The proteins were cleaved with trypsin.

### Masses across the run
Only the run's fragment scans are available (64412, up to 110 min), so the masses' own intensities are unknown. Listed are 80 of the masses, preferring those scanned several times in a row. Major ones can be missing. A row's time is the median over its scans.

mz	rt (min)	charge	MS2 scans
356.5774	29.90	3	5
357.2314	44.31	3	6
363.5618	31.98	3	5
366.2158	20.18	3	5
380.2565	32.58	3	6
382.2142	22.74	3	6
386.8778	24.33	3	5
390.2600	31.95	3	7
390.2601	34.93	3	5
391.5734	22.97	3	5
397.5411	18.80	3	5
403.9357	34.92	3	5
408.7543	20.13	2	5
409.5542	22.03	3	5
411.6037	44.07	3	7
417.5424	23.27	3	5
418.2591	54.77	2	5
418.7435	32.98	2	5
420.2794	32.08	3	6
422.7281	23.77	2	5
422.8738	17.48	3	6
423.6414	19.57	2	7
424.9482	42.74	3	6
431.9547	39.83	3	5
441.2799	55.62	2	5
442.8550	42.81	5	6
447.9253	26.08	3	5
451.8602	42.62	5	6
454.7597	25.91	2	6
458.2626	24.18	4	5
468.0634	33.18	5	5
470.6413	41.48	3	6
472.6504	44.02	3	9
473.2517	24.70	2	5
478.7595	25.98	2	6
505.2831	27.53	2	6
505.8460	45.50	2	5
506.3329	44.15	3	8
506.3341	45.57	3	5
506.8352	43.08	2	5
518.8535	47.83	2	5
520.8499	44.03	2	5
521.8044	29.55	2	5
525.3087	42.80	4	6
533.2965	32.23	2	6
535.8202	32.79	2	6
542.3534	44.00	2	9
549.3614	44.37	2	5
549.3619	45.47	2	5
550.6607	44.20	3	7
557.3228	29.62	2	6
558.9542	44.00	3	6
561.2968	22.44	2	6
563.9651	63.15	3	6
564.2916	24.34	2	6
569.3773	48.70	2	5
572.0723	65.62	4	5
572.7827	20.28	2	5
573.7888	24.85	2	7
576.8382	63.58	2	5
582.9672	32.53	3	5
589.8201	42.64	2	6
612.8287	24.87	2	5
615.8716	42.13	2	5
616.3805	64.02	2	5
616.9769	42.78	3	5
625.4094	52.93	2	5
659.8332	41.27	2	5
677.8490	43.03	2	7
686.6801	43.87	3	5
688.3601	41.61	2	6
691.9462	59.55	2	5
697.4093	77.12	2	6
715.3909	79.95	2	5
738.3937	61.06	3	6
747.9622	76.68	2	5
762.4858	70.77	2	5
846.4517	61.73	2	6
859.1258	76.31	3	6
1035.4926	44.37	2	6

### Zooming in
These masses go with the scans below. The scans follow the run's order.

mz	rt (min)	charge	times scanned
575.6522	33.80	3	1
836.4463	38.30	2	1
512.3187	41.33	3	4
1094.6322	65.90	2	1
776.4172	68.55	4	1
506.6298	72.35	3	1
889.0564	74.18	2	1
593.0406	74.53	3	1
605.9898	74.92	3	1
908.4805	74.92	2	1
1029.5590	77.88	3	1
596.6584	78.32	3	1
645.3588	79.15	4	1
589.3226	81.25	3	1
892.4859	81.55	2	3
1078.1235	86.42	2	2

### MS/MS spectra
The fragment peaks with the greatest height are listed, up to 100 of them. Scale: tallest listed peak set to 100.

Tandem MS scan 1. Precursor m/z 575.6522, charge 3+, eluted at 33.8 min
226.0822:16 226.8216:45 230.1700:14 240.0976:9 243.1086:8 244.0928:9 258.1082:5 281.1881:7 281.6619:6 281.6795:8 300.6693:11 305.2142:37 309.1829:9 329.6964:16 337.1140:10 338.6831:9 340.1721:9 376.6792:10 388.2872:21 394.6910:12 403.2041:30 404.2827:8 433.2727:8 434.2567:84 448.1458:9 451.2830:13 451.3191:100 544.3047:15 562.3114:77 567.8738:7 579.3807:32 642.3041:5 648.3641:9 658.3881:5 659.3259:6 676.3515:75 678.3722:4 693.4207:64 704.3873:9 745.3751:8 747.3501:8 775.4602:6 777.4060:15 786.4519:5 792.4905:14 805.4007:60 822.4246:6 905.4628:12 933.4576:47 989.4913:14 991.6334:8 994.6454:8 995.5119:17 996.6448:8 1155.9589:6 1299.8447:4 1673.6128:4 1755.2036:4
Marked peaks: 451.3191 -> y1 +K(+304.21), 579.3807 -> y2 +Q, 693.4207 -> y3 +N, 792.4905 -> y4 +V, 434.2567 -> b1 +(+304.21)-E, 562.3114 -> b2 +Q, 676.3515 -> b3 +N, 805.4007 -> b4 +E, 933.4576 -> b5 +Q, 281.6795 -> y2-NH3++, 775.4602 -> y4-NH3, 544.3047 -> b2-H2O, 659.3259 -> b3-NH3, 648.3641 -> a3, 777.4060 -> a4, 905.4628 -> a5, 226.0822 -> internal NE-H2O, 240.0976 -> internal EQ-H2O, 243.1086 -> internal QN, 244.0928 -> internal NE, 258.1082 -> internal EQ, 305.2142 -> intact tag
Possible peptides:
- (+304.21)-EQNEQVNQK(+304.21) 0.99

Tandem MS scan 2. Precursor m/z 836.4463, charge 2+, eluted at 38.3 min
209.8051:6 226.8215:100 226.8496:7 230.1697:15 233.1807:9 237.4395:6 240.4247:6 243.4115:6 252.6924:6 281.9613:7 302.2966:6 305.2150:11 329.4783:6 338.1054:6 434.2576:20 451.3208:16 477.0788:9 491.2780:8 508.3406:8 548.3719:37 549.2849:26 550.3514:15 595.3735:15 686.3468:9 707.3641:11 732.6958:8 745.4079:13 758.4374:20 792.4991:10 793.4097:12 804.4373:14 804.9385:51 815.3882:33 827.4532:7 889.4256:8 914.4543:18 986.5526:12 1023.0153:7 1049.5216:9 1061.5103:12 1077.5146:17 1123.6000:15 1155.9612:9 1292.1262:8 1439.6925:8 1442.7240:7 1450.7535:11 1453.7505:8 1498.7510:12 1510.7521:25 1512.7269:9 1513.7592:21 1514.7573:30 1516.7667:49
Marked peaks: 451.3208 -> y1 +K(+304.21), 508.3406 -> y2 +G, 595.3735 -> y3 +S, 758.4374 -> y4 +Y, 986.5526 -> y6 +EV, 1123.6000 -> y7 +H, 434.2576 -> b1 +(+304.21)-E, 549.2849 -> b2 +D, 686.3468 -> b3 +H, 815.3882 -> b4 +E, 914.4543 -> b5 +V, 1077.5146 -> b6 +Y, 1049.5216 -> a6, 305.2150 -> intact tag
Possible peptides:
- (+304.21)-EDHEVYSGK(+304.21) 0.99

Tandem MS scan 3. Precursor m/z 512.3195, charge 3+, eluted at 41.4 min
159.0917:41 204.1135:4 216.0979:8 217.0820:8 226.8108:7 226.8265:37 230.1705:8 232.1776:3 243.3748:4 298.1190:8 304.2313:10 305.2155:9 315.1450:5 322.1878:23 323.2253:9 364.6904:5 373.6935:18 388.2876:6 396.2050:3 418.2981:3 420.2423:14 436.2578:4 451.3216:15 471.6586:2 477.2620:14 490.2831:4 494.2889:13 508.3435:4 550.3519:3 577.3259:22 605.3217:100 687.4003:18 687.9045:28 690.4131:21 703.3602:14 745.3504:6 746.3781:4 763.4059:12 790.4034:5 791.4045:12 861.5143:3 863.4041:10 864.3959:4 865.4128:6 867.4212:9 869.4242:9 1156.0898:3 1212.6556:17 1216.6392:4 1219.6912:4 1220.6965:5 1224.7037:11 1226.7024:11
Marked peaks: nothing assigned
Possible peptides: unidentified

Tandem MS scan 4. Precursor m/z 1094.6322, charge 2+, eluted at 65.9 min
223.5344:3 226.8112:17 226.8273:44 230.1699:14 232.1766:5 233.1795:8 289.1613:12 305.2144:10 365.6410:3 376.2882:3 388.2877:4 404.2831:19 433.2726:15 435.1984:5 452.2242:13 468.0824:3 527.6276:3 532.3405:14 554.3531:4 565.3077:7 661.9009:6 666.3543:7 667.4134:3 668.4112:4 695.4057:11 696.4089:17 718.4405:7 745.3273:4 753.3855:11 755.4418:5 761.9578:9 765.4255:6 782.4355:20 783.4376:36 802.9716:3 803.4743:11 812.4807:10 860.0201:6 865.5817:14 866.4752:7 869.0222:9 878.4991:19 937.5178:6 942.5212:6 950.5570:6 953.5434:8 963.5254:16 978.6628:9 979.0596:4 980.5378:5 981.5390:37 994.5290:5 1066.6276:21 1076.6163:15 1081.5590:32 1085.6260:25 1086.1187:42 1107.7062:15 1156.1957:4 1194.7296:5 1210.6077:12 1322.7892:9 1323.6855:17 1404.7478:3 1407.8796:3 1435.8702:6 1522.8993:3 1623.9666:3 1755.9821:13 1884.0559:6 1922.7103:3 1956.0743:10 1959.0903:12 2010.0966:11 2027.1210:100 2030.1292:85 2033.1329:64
Marked peaks: 289.1613 -> y3 +GGR, 452.2242 -> y4 +Y, 565.3077 -> y5 +L, 666.3543 -> y6 +T, 753.3855 -> y7 +S, 866.4752 -> y8 +I, 994.5290 -> y9 +Q, 1081.5590 -> y10 +S, 1210.6077 -> y11 +E, 1323.6855 -> y12 +L, 1755.9821 -> y13 +K(+304.21), 878.4991 -> y13++, 433.2726 -> b1 +(+304.21)-Q, 865.5817 -> b2 +K(+304.21), 978.6628 -> b3 +L, 1107.7062 -> b4 +E, 1194.7296 -> b5 +S, 1322.7892 -> b6 +Q, 1435.8702 -> b7 +I, 718.4405 -> b7++, 1522.8993 -> b8 +S, 761.9578 -> b8++, 1623.9666 -> b9 +T, 812.4807 -> b9++, 869.0222 -> b10++ +L, 950.5570 -> b11++ +Y, 979.0596 -> b12++ +G, 435.1984 -> y4-NH3, 803.4743 -> b9-H2O++, 860.0201 -> b10-H2O++, 1407.8796 -> a7, 1085.6260 -> precursor-H2O++, 1086.1187 -> precursor-NH3++, 305.2144 -> intact tag
Possible peptides:
- (+304.21)-QK(+304.21)LESQISTLYGGR 0.99

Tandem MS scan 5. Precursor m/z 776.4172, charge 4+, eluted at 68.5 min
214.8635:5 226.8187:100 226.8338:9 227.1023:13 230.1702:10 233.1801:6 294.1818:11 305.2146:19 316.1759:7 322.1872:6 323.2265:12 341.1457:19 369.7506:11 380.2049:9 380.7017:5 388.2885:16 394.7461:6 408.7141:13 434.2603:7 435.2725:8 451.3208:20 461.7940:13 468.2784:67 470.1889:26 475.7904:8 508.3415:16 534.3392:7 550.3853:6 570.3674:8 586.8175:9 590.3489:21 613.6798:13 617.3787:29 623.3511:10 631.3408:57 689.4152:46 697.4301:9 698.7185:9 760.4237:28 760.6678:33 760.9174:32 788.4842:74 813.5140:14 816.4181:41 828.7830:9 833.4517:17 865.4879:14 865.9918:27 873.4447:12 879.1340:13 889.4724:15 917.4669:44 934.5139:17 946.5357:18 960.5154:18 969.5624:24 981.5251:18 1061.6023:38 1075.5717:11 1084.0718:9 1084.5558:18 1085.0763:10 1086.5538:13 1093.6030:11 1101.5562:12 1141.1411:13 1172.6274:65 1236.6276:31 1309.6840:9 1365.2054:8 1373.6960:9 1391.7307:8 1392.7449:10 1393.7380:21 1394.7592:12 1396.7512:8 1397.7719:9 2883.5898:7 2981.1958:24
Marked peaks: 322.1872 -> y2 +FR, 435.2725 -> y3 +I, 534.3392 -> y4 +V, 1236.6276 -> y10, 1373.6960 -> y11 +H, 1093.6030 -> y16++, 1172.6274 -> y18++ +GT, 586.8175 -> y18++++, 879.1340 -> y20+++ +YQ, 468.2784 -> b1 +(+304.21)-Y, 631.3408 -> b2 +Y, 816.4181 -> b4 +QG, 917.4669 -> b5 +T, 1101.5562 -> b7 +PS, 865.4879 -> b10++ +PVK(+304.21), 617.3787 -> y5-CH4SO, 833.4517 -> y7-CH4SO, 946.5357 -> y8-CH4SO, 1075.5717 -> y9-CH4SO, 1061.6023 -> y16-CH4SO++, 1085.0763 -> y16-NH3++, 1309.6840 -> y20-NH3++, 889.4724 -> a5, 760.4237 -> precursor-CH4SO++++, 813.5140 -> internal PSPVK(+304.21), 305.2146 -> intact tag, 760.6678 -> precursor-CH4SO++++ M+1, 760.9174 -> precursor-CH4SO++++ M+2, 865.9918 -> b10++ M+1
Possible peptides:
- (+304.21)-YYQGTPSPVK(+304.21)HPELTDM(+15.99)VIFR 0.99

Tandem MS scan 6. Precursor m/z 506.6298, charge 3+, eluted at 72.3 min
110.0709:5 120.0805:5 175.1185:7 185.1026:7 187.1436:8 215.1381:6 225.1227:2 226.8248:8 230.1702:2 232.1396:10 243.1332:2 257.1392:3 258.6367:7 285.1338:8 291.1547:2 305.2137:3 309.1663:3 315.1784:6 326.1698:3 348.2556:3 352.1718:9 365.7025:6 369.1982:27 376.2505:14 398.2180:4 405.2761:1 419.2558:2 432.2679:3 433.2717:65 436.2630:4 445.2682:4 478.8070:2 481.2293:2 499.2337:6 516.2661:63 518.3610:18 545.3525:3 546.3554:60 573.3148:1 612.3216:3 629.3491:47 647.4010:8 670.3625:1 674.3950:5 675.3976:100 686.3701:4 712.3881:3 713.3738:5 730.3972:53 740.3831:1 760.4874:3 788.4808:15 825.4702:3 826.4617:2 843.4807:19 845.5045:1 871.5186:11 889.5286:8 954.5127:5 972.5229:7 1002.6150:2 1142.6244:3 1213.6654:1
Marked peaks: 175.1185 -> y1 +R, 232.1396 -> y2 +G, 369.1982 -> y3 +H, 185.1026 -> y3++, 516.2661 -> y4 +F, 258.6367 -> y4++, 629.3491 -> y5 +L, 315.1784 -> y5++, 730.3972 -> y6 +T, 365.7025 -> y6++, 843.4807 -> y7 +L, 972.5229 -> y8 +E, 1142.6244 -> y10 +GI, 376.2505 -> b1 +(+304.21)-A, 433.2717 -> b2 +G, 546.3554 -> b3 +I, 675.3976 -> b4 +E, 788.4808 -> b5 +L, 889.5286 -> b6 +T, 1002.6150 -> b7 +L, 352.1718 -> y3-NH3, 612.3216 -> y5-NH3, 712.3881 -> y6-H2O, 713.3738 -> y6-NH3, 825.4702 -> y7-H2O, 826.4617 -> y7-NH3, 954.5127 -> y8-H2O, 871.5186 -> b6-H2O, 348.2556 -> a1, 405.2761 -> a2, 518.3610 -> a3, 647.4010 -> a4, 760.4874 -> a5, 187.1436 -> internal LT-CO, 215.1381 -> internal LT, 225.1227 -> internal IE-H2O, 243.1332 -> internal IE, 257.1392 -> internal FH-CO, 285.1338 -> internal FH, 398.2180 -> internal LFH, 110.0709 -> immonium H, 120.0805 -> immonium F, 305.2137 -> intact tag
Possible peptides:
- (+304.21)-AGIELTLFHGR 0.99

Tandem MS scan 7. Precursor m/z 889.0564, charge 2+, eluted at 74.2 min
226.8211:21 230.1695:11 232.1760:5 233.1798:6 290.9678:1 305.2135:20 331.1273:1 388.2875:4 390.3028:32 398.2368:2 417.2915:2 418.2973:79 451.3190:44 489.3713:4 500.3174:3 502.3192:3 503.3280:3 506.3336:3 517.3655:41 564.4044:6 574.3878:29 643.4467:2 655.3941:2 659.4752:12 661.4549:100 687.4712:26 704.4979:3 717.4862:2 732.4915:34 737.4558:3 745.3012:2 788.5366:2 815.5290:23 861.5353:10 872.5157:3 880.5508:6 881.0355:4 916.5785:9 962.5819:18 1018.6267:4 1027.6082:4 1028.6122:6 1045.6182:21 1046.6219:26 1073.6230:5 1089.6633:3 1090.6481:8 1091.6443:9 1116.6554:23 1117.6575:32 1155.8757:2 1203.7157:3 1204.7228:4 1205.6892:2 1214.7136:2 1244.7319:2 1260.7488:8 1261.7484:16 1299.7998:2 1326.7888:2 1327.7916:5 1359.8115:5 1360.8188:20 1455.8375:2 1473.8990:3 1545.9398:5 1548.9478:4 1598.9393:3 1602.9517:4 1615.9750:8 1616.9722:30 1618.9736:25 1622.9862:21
Marked peaks: 451.3190 -> y1 +K(+304.21), 564.4044 -> y2 +L, 661.4549 -> y3 +P, 732.4915 -> y4 +A, 861.5353 -> y5 +E, 962.5819 -> y6 +T, 1090.6481 -> y7 +Q, 1203.7157 -> y8 +L, 1260.7488 -> y9 +G, 1359.8115 -> y10 +V, 418.2973 -> b1 +(+304.21)-I, 517.3655 -> b2 +V, 574.3878 -> b3 +G, 687.4712 -> b4 +L, 815.5290 -> b5 +Q, 916.5785 -> b6 +T, 1045.6182 -> b7 +E, 1116.6554 -> b8 +A, 1326.7888 -> b10 +PL, 643.4467 -> y3-H2O, 1073.6230 -> y7-NH3, 1027.6082 -> b7-H2O, 390.3028 -> a1, 489.3713 -> a2, 659.4752 -> a4, 398.2368 -> internal VGLQ, 305.2135 -> intact tag, 1046.6219 -> b7 M+1, 1091.6443 -> y7 M+1, 1204.7228 -> y8 M+1
Possible peptides:
- (+304.21)-IVGLQTEAPLK(+304.21) 0.99

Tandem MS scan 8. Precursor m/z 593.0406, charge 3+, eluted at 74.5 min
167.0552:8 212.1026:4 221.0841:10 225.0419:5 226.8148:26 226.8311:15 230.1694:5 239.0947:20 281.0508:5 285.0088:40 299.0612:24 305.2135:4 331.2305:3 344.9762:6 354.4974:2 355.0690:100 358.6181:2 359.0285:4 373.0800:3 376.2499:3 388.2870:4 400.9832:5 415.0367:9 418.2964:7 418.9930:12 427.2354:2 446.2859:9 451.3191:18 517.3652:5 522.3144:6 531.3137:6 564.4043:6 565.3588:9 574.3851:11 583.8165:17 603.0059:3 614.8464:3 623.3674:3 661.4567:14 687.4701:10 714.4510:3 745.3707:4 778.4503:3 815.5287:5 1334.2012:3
The same neutral mass as scan 7, in a different charge state and at about the same time. Shared peaks include that scan's b1, b2, b3, b4, b5, y1, y2 and y3.
Marked peaks: 451.3191 -> y1 +K(+304.21), 564.4043 -> y2 +L, 661.4567 -> y3 +P, 331.2305 -> y3++, 418.2964 -> b1 +(+304.21)-I, 517.3652 -> b2 +V, 574.3851 -> b3 +G, 687.4701 -> b4 +L, 815.5287 -> b5 +Q, 305.2135 -> intact tag
Possible peptides:
- (+304.21)-IVGLQTEAPLK(+304.21) 0.99

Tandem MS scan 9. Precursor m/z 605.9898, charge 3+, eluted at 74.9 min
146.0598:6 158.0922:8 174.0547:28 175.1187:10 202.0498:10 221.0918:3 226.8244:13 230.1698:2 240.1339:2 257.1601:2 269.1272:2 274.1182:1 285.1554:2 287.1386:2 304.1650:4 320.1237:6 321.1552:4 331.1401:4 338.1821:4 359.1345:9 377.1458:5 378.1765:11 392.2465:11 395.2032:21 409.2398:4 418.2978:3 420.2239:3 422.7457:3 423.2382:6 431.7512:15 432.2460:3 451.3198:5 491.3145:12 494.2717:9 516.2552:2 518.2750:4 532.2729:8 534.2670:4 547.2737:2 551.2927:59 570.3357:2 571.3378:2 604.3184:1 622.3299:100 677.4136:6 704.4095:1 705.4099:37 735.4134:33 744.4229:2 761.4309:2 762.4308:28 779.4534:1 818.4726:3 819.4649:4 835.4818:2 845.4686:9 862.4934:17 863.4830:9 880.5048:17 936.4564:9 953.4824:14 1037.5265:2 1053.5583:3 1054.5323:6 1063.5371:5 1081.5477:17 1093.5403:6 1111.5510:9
Marked peaks: 175.1187 -> y1 +R, 338.1821 -> y2 +Y, 395.2032 -> y3 +G, 494.2717 -> y4 +V, 551.2927 -> y5 +G, 622.3299 -> y6 +A, 735.4134 -> y7 +I, 953.4824 -> y8 +W(+31.99), 1054.5323 -> y9 +T, 1111.5510 -> y10 +G, 392.2465 -> b1 +(+304.21)-S, 491.3145 -> b2 +V, 705.4099 -> b4 +DV, 762.4308 -> b5 +G, 863.4830 -> b6 +T, 1081.5477 -> b7 +W(+31.99), 158.0922 -> y1-NH3, 321.1552 -> y2-NH3, 378.1765 -> y3-NH3, 534.2670 -> y5-NH3, 936.4564 -> y8-NH3, 1093.5403 -> y10-H2O, 547.2737 -> y10-H2O++, 744.4229 -> b5-H2O, 845.4686 -> b6-H2O, 1063.5371 -> b7-H2O, 677.4136 -> a4, 835.4818 -> a6, 1053.5583 -> a7, 221.0918 -> internal GY, 285.1554 -> internal AGVG, 320.1237 -> internal TW(+31.99), 359.1345 -> internal GTW(+31.99)-H2O, 377.1458 -> internal GTW(+31.99)
Possible peptides:
- (+304.21)-SVDVGTW(+31.99)IAGVGYR 0.90

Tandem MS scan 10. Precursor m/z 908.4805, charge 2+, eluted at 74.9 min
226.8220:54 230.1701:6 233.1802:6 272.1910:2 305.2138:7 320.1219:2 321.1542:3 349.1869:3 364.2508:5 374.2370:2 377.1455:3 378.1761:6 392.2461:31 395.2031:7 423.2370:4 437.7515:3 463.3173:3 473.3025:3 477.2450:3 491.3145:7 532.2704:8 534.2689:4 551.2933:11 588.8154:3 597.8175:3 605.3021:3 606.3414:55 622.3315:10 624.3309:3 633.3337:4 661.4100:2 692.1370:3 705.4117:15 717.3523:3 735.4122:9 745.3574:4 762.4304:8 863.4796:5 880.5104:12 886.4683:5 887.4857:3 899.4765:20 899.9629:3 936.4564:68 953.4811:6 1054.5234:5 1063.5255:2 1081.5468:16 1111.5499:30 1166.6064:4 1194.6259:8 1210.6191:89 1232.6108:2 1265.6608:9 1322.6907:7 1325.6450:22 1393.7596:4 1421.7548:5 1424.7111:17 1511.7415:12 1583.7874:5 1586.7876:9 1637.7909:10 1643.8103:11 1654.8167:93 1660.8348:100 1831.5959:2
The same neutral mass as scan 9, in a different charge state and at about the same time. The peaks in common include that scan's b7, y3, y5, y6, y7, y8, y9 and y10.
Marked peaks: 395.2031 -> y3 +GYR, 551.2933 -> y5 +GV, 622.3315 -> y6 +A, 735.4122 -> y7 +I, 953.4811 -> y8 +W(+31.99), 477.2450 -> y8++, 1054.5234 -> y9 +T, 1111.5499 -> y10 +G, 1210.6191 -> y11 +V, 1325.6450 -> y12 +D, 1424.7111 -> y13 +V, 392.2461 -> b1 +(+304.21)-S, 491.3145 -> b2 +V, 606.3414 -> b3 +D, 705.4117 -> b4 +V, 762.4304 -> b5 +G, 863.4796 -> b6 +T, 1081.5468 -> b7 +W(+31.99), 1194.6259 -> b8 +I, 1265.6608 -> b9 +A, 1322.6907 -> b10 +G, 1421.7548 -> b11 +V, 321.1542 -> y2-NH3, 378.1761 -> y3-NH3, 534.2689 -> y5-NH3, 605.3021 -> y6-NH3, 936.4564 -> y8-NH3, 473.3025 -> b2-H2O, 364.2508 -> a1, 463.3173 -> a2, 1393.7596 -> a11, 899.4765 -> precursor-H2O++, 899.9629 -> precursor-NH3++, 320.1219 -> internal TW(+31.99), 377.1455 -> internal GTW(+31.99), 305.2138 -> intact tag
Possible peptides:
- (+304.21)-SVDVGTW(+31.99)IAGVGYR 0.90

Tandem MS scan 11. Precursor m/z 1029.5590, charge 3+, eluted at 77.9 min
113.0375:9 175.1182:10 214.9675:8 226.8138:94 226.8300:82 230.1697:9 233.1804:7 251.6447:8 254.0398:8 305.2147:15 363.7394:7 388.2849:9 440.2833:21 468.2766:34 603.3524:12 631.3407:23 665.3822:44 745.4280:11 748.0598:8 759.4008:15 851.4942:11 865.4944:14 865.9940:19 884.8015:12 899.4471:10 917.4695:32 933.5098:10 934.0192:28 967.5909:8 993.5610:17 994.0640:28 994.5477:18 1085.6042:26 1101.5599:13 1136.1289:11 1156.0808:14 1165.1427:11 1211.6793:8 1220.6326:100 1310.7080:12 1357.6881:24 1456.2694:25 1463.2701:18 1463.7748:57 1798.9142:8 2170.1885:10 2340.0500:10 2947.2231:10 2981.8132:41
Against scan 5, the neutral mass is about 15.98 Da lighter. The peaks in common include that scan's b1, b2, b5, b7 and b10++. Moved by the same mass, divided by the ion's charge: scan 5's y10 to 1220.6326, y11 to 1357.6881, y16++ to 1085.6042.
Marked peaks: 175.1182 -> y1 +R, 665.3822 -> y5, 994.5477 -> y8 +LTD, 1220.6326 -> y10 +PE, 1357.6881 -> y11 +H, 993.5610 -> y14++ +PVK(+304.21), 2170.1885 -> y16 +PS, 1085.6042 -> y16++, 1136.1289 -> y17++ +T, 468.2766 -> b1 +(+304.21)-Y, 631.3407 -> b2 +Y, 759.4008 -> b3 +Q, 917.4695 -> b5 +GT, 1101.5599 -> b7 +PS, 865.4944 -> b10++ +PVK(+304.21), 934.0192 -> b11++ +H, 899.4471 -> b5-H2O, 440.2833 -> a1, 603.3524 -> a2, 305.2147 -> intact tag, 865.9940 -> b10++ M+1, 994.0640 -> y14++ M+1
Possible peptides:
- (+304.21)-YYQGTPSPVK(+304.21)HPELTDMVIFR 0.99

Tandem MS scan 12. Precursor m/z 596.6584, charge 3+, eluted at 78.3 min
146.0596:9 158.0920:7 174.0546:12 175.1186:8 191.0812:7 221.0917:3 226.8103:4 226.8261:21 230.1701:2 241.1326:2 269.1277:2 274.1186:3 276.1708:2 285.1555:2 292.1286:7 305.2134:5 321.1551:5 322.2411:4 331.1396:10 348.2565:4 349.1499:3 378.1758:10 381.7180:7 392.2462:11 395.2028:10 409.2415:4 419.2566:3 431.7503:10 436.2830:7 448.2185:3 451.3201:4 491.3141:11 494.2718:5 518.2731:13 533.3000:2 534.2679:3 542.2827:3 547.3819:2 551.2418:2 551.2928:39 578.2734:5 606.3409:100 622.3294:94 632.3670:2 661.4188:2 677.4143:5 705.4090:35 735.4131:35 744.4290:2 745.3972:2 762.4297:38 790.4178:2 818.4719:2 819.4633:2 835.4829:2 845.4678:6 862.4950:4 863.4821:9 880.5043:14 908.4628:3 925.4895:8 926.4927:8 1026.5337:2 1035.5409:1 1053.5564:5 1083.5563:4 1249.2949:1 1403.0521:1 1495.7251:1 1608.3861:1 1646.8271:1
Compared with scan 10, the neutral mass is about 27.99 Da lighter. The peaks in common include scan 10's b3, b4, b5, b6, y3, y5, y6 and y7. Moved by the same mass: scan 10's b7 to 1053.5564, y8 to 925.4895, y9 to 1026.5337, y10 to 1083.5563.
Marked peaks: 175.1186 -> y1 +R, 395.2028 -> y3 +GY, 494.2718 -> y4 +V, 551.2928 -> y5 +G, 622.3294 -> y6 +A, 735.4131 -> y7 +I, 925.4895 -> y8 +W(+3.99), 1026.5337 -> y9 +T, 1083.5563 -> y10 +G, 542.2827 -> y10++, 392.2462 -> b1 +(+304.21)-S, 491.3141 -> b2 +V, 606.3409 -> b3 +D, 705.4090 -> b4 +V, 762.4297 -> b5 +G, 863.4821 -> b6 +T, 1053.5564 -> b7 +W(+3.99), 158.0920 -> y1-NH3, 321.1551 -> y2-NH3, 378.1758 -> y3-NH3, 534.2679 -> y5-NH3, 908.4628 -> y8-NH3, 845.4678 -> b6-H2O, 1035.5409 -> b7-H2O, 677.4143 -> a4, 835.4829 -> a6, 221.0917 -> internal GY, 274.1186 -> internal TW(+3.99)-H2O, 285.1555 -> internal AGVG, 292.1286 -> internal TW(+3.99), 331.1396 -> internal GTW(+3.99)-H2O, 349.1499 -> internal GTW(+3.99), 448.2185 -> internal VGTW(+3.99), 305.2134 -> intact tag, 926.4927 -> y8 M+1
Possible peptides:
- (+304.21)-SVDVGTW(+3.99)IAGVGYR 0.90

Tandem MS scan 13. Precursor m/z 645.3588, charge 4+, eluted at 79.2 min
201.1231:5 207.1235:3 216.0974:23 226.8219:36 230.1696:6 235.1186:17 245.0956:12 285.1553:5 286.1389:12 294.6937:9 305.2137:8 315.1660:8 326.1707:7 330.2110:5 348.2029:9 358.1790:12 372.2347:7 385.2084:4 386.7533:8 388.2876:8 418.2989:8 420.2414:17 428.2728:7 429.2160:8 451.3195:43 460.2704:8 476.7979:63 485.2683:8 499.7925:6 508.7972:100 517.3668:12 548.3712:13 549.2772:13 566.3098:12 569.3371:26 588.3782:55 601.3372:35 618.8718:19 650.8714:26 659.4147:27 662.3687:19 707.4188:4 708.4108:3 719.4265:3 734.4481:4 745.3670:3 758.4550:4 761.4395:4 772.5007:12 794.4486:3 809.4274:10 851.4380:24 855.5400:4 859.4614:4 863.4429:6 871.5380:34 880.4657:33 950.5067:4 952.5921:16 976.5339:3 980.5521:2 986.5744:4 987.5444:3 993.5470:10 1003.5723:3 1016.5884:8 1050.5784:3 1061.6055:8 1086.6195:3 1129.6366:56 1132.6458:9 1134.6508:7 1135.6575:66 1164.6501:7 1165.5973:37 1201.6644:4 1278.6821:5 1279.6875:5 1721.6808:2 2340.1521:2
Marked peaks: nothing assigned
Possible peptides: no confident match

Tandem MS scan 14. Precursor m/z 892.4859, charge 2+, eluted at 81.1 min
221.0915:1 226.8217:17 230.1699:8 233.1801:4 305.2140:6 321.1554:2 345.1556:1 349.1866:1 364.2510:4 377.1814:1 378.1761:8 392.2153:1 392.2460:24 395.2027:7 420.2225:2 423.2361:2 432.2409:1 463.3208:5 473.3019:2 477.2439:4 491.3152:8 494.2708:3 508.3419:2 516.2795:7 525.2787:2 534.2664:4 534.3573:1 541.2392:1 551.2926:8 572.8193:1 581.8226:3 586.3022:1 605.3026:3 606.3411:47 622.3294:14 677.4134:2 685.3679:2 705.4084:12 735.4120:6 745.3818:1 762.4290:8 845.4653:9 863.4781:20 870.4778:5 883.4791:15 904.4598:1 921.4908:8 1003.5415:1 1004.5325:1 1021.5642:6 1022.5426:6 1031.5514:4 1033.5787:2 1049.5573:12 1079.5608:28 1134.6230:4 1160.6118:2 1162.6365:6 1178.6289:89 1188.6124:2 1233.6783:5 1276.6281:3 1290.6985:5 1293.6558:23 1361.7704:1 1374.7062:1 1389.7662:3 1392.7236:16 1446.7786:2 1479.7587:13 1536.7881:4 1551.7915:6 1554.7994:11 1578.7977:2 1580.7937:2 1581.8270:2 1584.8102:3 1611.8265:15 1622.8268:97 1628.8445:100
Against scan 12, this peptide measures about 4.00 Da lighter. The peaks in common include scan 12's b4, b5, b6, y3, y4, y5, y6 and y7. Shifted by that mass: that scan's b7 to 1049.5573, y8 to 921.4908, y9 to 1022.5426, y10 to 1079.5608.
Marked peaks: 395.2027 -> y3 +GYR, 494.2708 -> y4 +V, 551.2926 -> y5 +G, 622.3294 -> y6 +A, 735.4120 -> y7 +I, 921.4908 -> y8 +W, 1022.5426 -> y9 +T, 1079.5608 -> y10 +G, 1178.6289 -> y11 +V, 1293.6558 -> y12 +D, 1392.7236 -> y13 +V, 392.2460 -> b1 +(+304.21)-S, 491.3152 -> b2 +V, 606.3411 -> b3 +D, 705.4084 -> b4 +V, 762.4290 -> b5 +G, 863.4781 -> b6 +T, 1049.5573 -> b7 +W, 1162.6365 -> b8 +I, 1233.6783 -> b9 +A, 1290.6985 -> b10 +G, 1389.7662 -> b11 +V, 1446.7786 -> b12 +G, 321.1554 -> y2-NH3, 378.1761 -> y3-NH3, 477.2439 -> y4-NH3, 534.2664 -> y5-NH3, 605.3026 -> y6-NH3, 904.4598 -> y8-NH3, 1004.5325 -> y9-H2O, 1160.6118 -> y11-H2O, 1276.6281 -> y12-NH3, 1374.7062 -> y13-H2O, 473.3019 -> b2-H2O, 845.4653 -> b6-H2O, 1031.5514 -> b7-H2O, 364.2510 -> a1, 463.3208 -> a2, 677.4134 -> a4, 1021.5642 -> a7, 1361.7704 -> a11, 883.4791 -> precursor-H2O++, 221.0915 -> internal GY, 345.1556 -> internal GTW, 377.1814 -> internal GVGY, 305.2140 -> intact tag
Possible peptides:
- (+304.21)-SVDVGTWIAGVGYR 0.99

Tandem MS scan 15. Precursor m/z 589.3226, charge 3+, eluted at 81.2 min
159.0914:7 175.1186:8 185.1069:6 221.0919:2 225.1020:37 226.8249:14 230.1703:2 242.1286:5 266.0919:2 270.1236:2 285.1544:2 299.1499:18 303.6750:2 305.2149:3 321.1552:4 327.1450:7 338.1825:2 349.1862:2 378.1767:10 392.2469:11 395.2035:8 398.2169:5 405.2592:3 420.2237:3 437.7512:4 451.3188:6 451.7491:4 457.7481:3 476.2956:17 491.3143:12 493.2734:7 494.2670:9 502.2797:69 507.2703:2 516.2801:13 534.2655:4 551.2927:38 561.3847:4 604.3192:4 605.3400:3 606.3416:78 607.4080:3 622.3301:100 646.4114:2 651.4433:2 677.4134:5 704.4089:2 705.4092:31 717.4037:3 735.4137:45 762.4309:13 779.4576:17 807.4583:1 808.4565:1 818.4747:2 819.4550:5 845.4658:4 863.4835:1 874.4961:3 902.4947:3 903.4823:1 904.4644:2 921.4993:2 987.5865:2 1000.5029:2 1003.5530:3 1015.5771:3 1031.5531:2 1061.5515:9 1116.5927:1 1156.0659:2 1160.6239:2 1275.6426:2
Relative to scan 14, this peptide measures about 18.01 Da lighter. Shared peaks include that scan's b4, b5, y3, y4, y5, y6, y7 and y8. Moved by the same mass: that scan's b6 to 845.4658, b7 to 1031.5531, y10 to 1061.5515, y11 to 1160.6239, y12 to 1275.6426.
Marked peaks: 175.1186 -> y1 +R, 338.1825 -> y2 +Y, 395.2035 -> y3 +G, 494.2670 -> y4 +V, 551.2927 -> y5 +G, 622.3301 -> y6 +A, 735.4137 -> y7 +I, 921.4993 -> y8 +W, 1061.5515 -> y10 +GT(-18.01), 1160.6239 -> y11 +V, 1275.6426 -> y12 +D, 392.2469 -> b1 +(+304.21)-S, 491.3143 -> b2 +V, 606.3416 -> b3 +D, 705.4092 -> b4 +V, 762.4309 -> b5 +G, 845.4658 -> b6 +T(-18.01), 1031.5531 -> b7 +W, 321.1552 -> y2-NH3, 378.1767 -> y3-NH3, 534.2655 -> y5-NH3, 904.4644 -> y8-NH3, 677.4134 -> a4, 1003.5530 -> a7, 221.0919 -> internal GY, 242.1286 -> internal T(-18.01)W-CO, 270.1236 -> internal T(-18.01)W, 285.1544 -> internal AGVG, 327.1450 -> internal GT(-18.01)W, 159.0914 -> immonium W, 305.2149 -> intact tag
Possible peptides:
- (+304.21)-SVDVGT(-18.01)WIAGVGYR 0.90

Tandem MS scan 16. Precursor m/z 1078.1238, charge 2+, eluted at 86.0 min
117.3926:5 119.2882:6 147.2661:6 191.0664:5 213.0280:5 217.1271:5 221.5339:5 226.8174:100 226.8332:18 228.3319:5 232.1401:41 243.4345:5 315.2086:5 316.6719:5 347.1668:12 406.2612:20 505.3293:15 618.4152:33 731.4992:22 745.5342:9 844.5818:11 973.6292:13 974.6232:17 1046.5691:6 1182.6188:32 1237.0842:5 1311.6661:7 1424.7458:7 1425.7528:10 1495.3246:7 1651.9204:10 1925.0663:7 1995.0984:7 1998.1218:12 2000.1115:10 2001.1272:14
Marked peaks: 232.1401 -> y2 +GR, 347.1668 -> y3 +N(+0.98), 1182.6188 -> y12, 1311.6661 -> y13 +E, 1424.7458 -> y14 +L, 406.2612 -> b1 +(+304.21)-T, 505.3293 -> b2 +V, 618.4152 -> b3 +L, 731.4992 -> b4 +I, 844.5818 -> b5 +L, 973.6292 -> b6 +E, 1425.7528 -> y14 M+1
Possible peptides:
- (+304.21)-TVLILEPGALVNNVAN(+0.98)GR 0.90

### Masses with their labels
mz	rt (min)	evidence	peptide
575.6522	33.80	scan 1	(+304.21)-EQNEQVNQK(+304.21)
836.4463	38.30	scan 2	(+304.21)-EDHEVYSGK(+304.21)
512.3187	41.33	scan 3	unlabelled
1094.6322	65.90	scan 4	(+304.21)-QK(+304.21)LESQISTLYGGR
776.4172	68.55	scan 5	(+304.21)-YYQGTPSPVK(+304.21)HPELTDM(+15.99)VIFR
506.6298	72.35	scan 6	(+304.21)-AGIELTLFHGR
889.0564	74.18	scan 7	(+304.21)-IVGLQTEAPLK(+304.21)
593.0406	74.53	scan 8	(+304.21)-IVGLQTEAPLK(+304.21)
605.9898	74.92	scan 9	(+304.21)-SVDVGTW(+31.99)IAGVGYR
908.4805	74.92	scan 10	(+304.21)-SVDVGTW(+31.99)IAGVGYR
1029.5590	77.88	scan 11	(+304.21)-YYQGTPSPVK(+304.21)HPELTDMVIFR
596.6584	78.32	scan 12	(+304.21)-SVDVGTW(+3.99)IAGVGYR
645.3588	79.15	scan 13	unlabelled
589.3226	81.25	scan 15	(+304.21)-SVDVGT(-18.01)WIAGVGYR
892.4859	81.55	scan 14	(+304.21)-SVDVGTWIAGVGYR
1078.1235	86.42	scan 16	(+304.21)-TVLILEPGALVNNVAN(+0.98)GR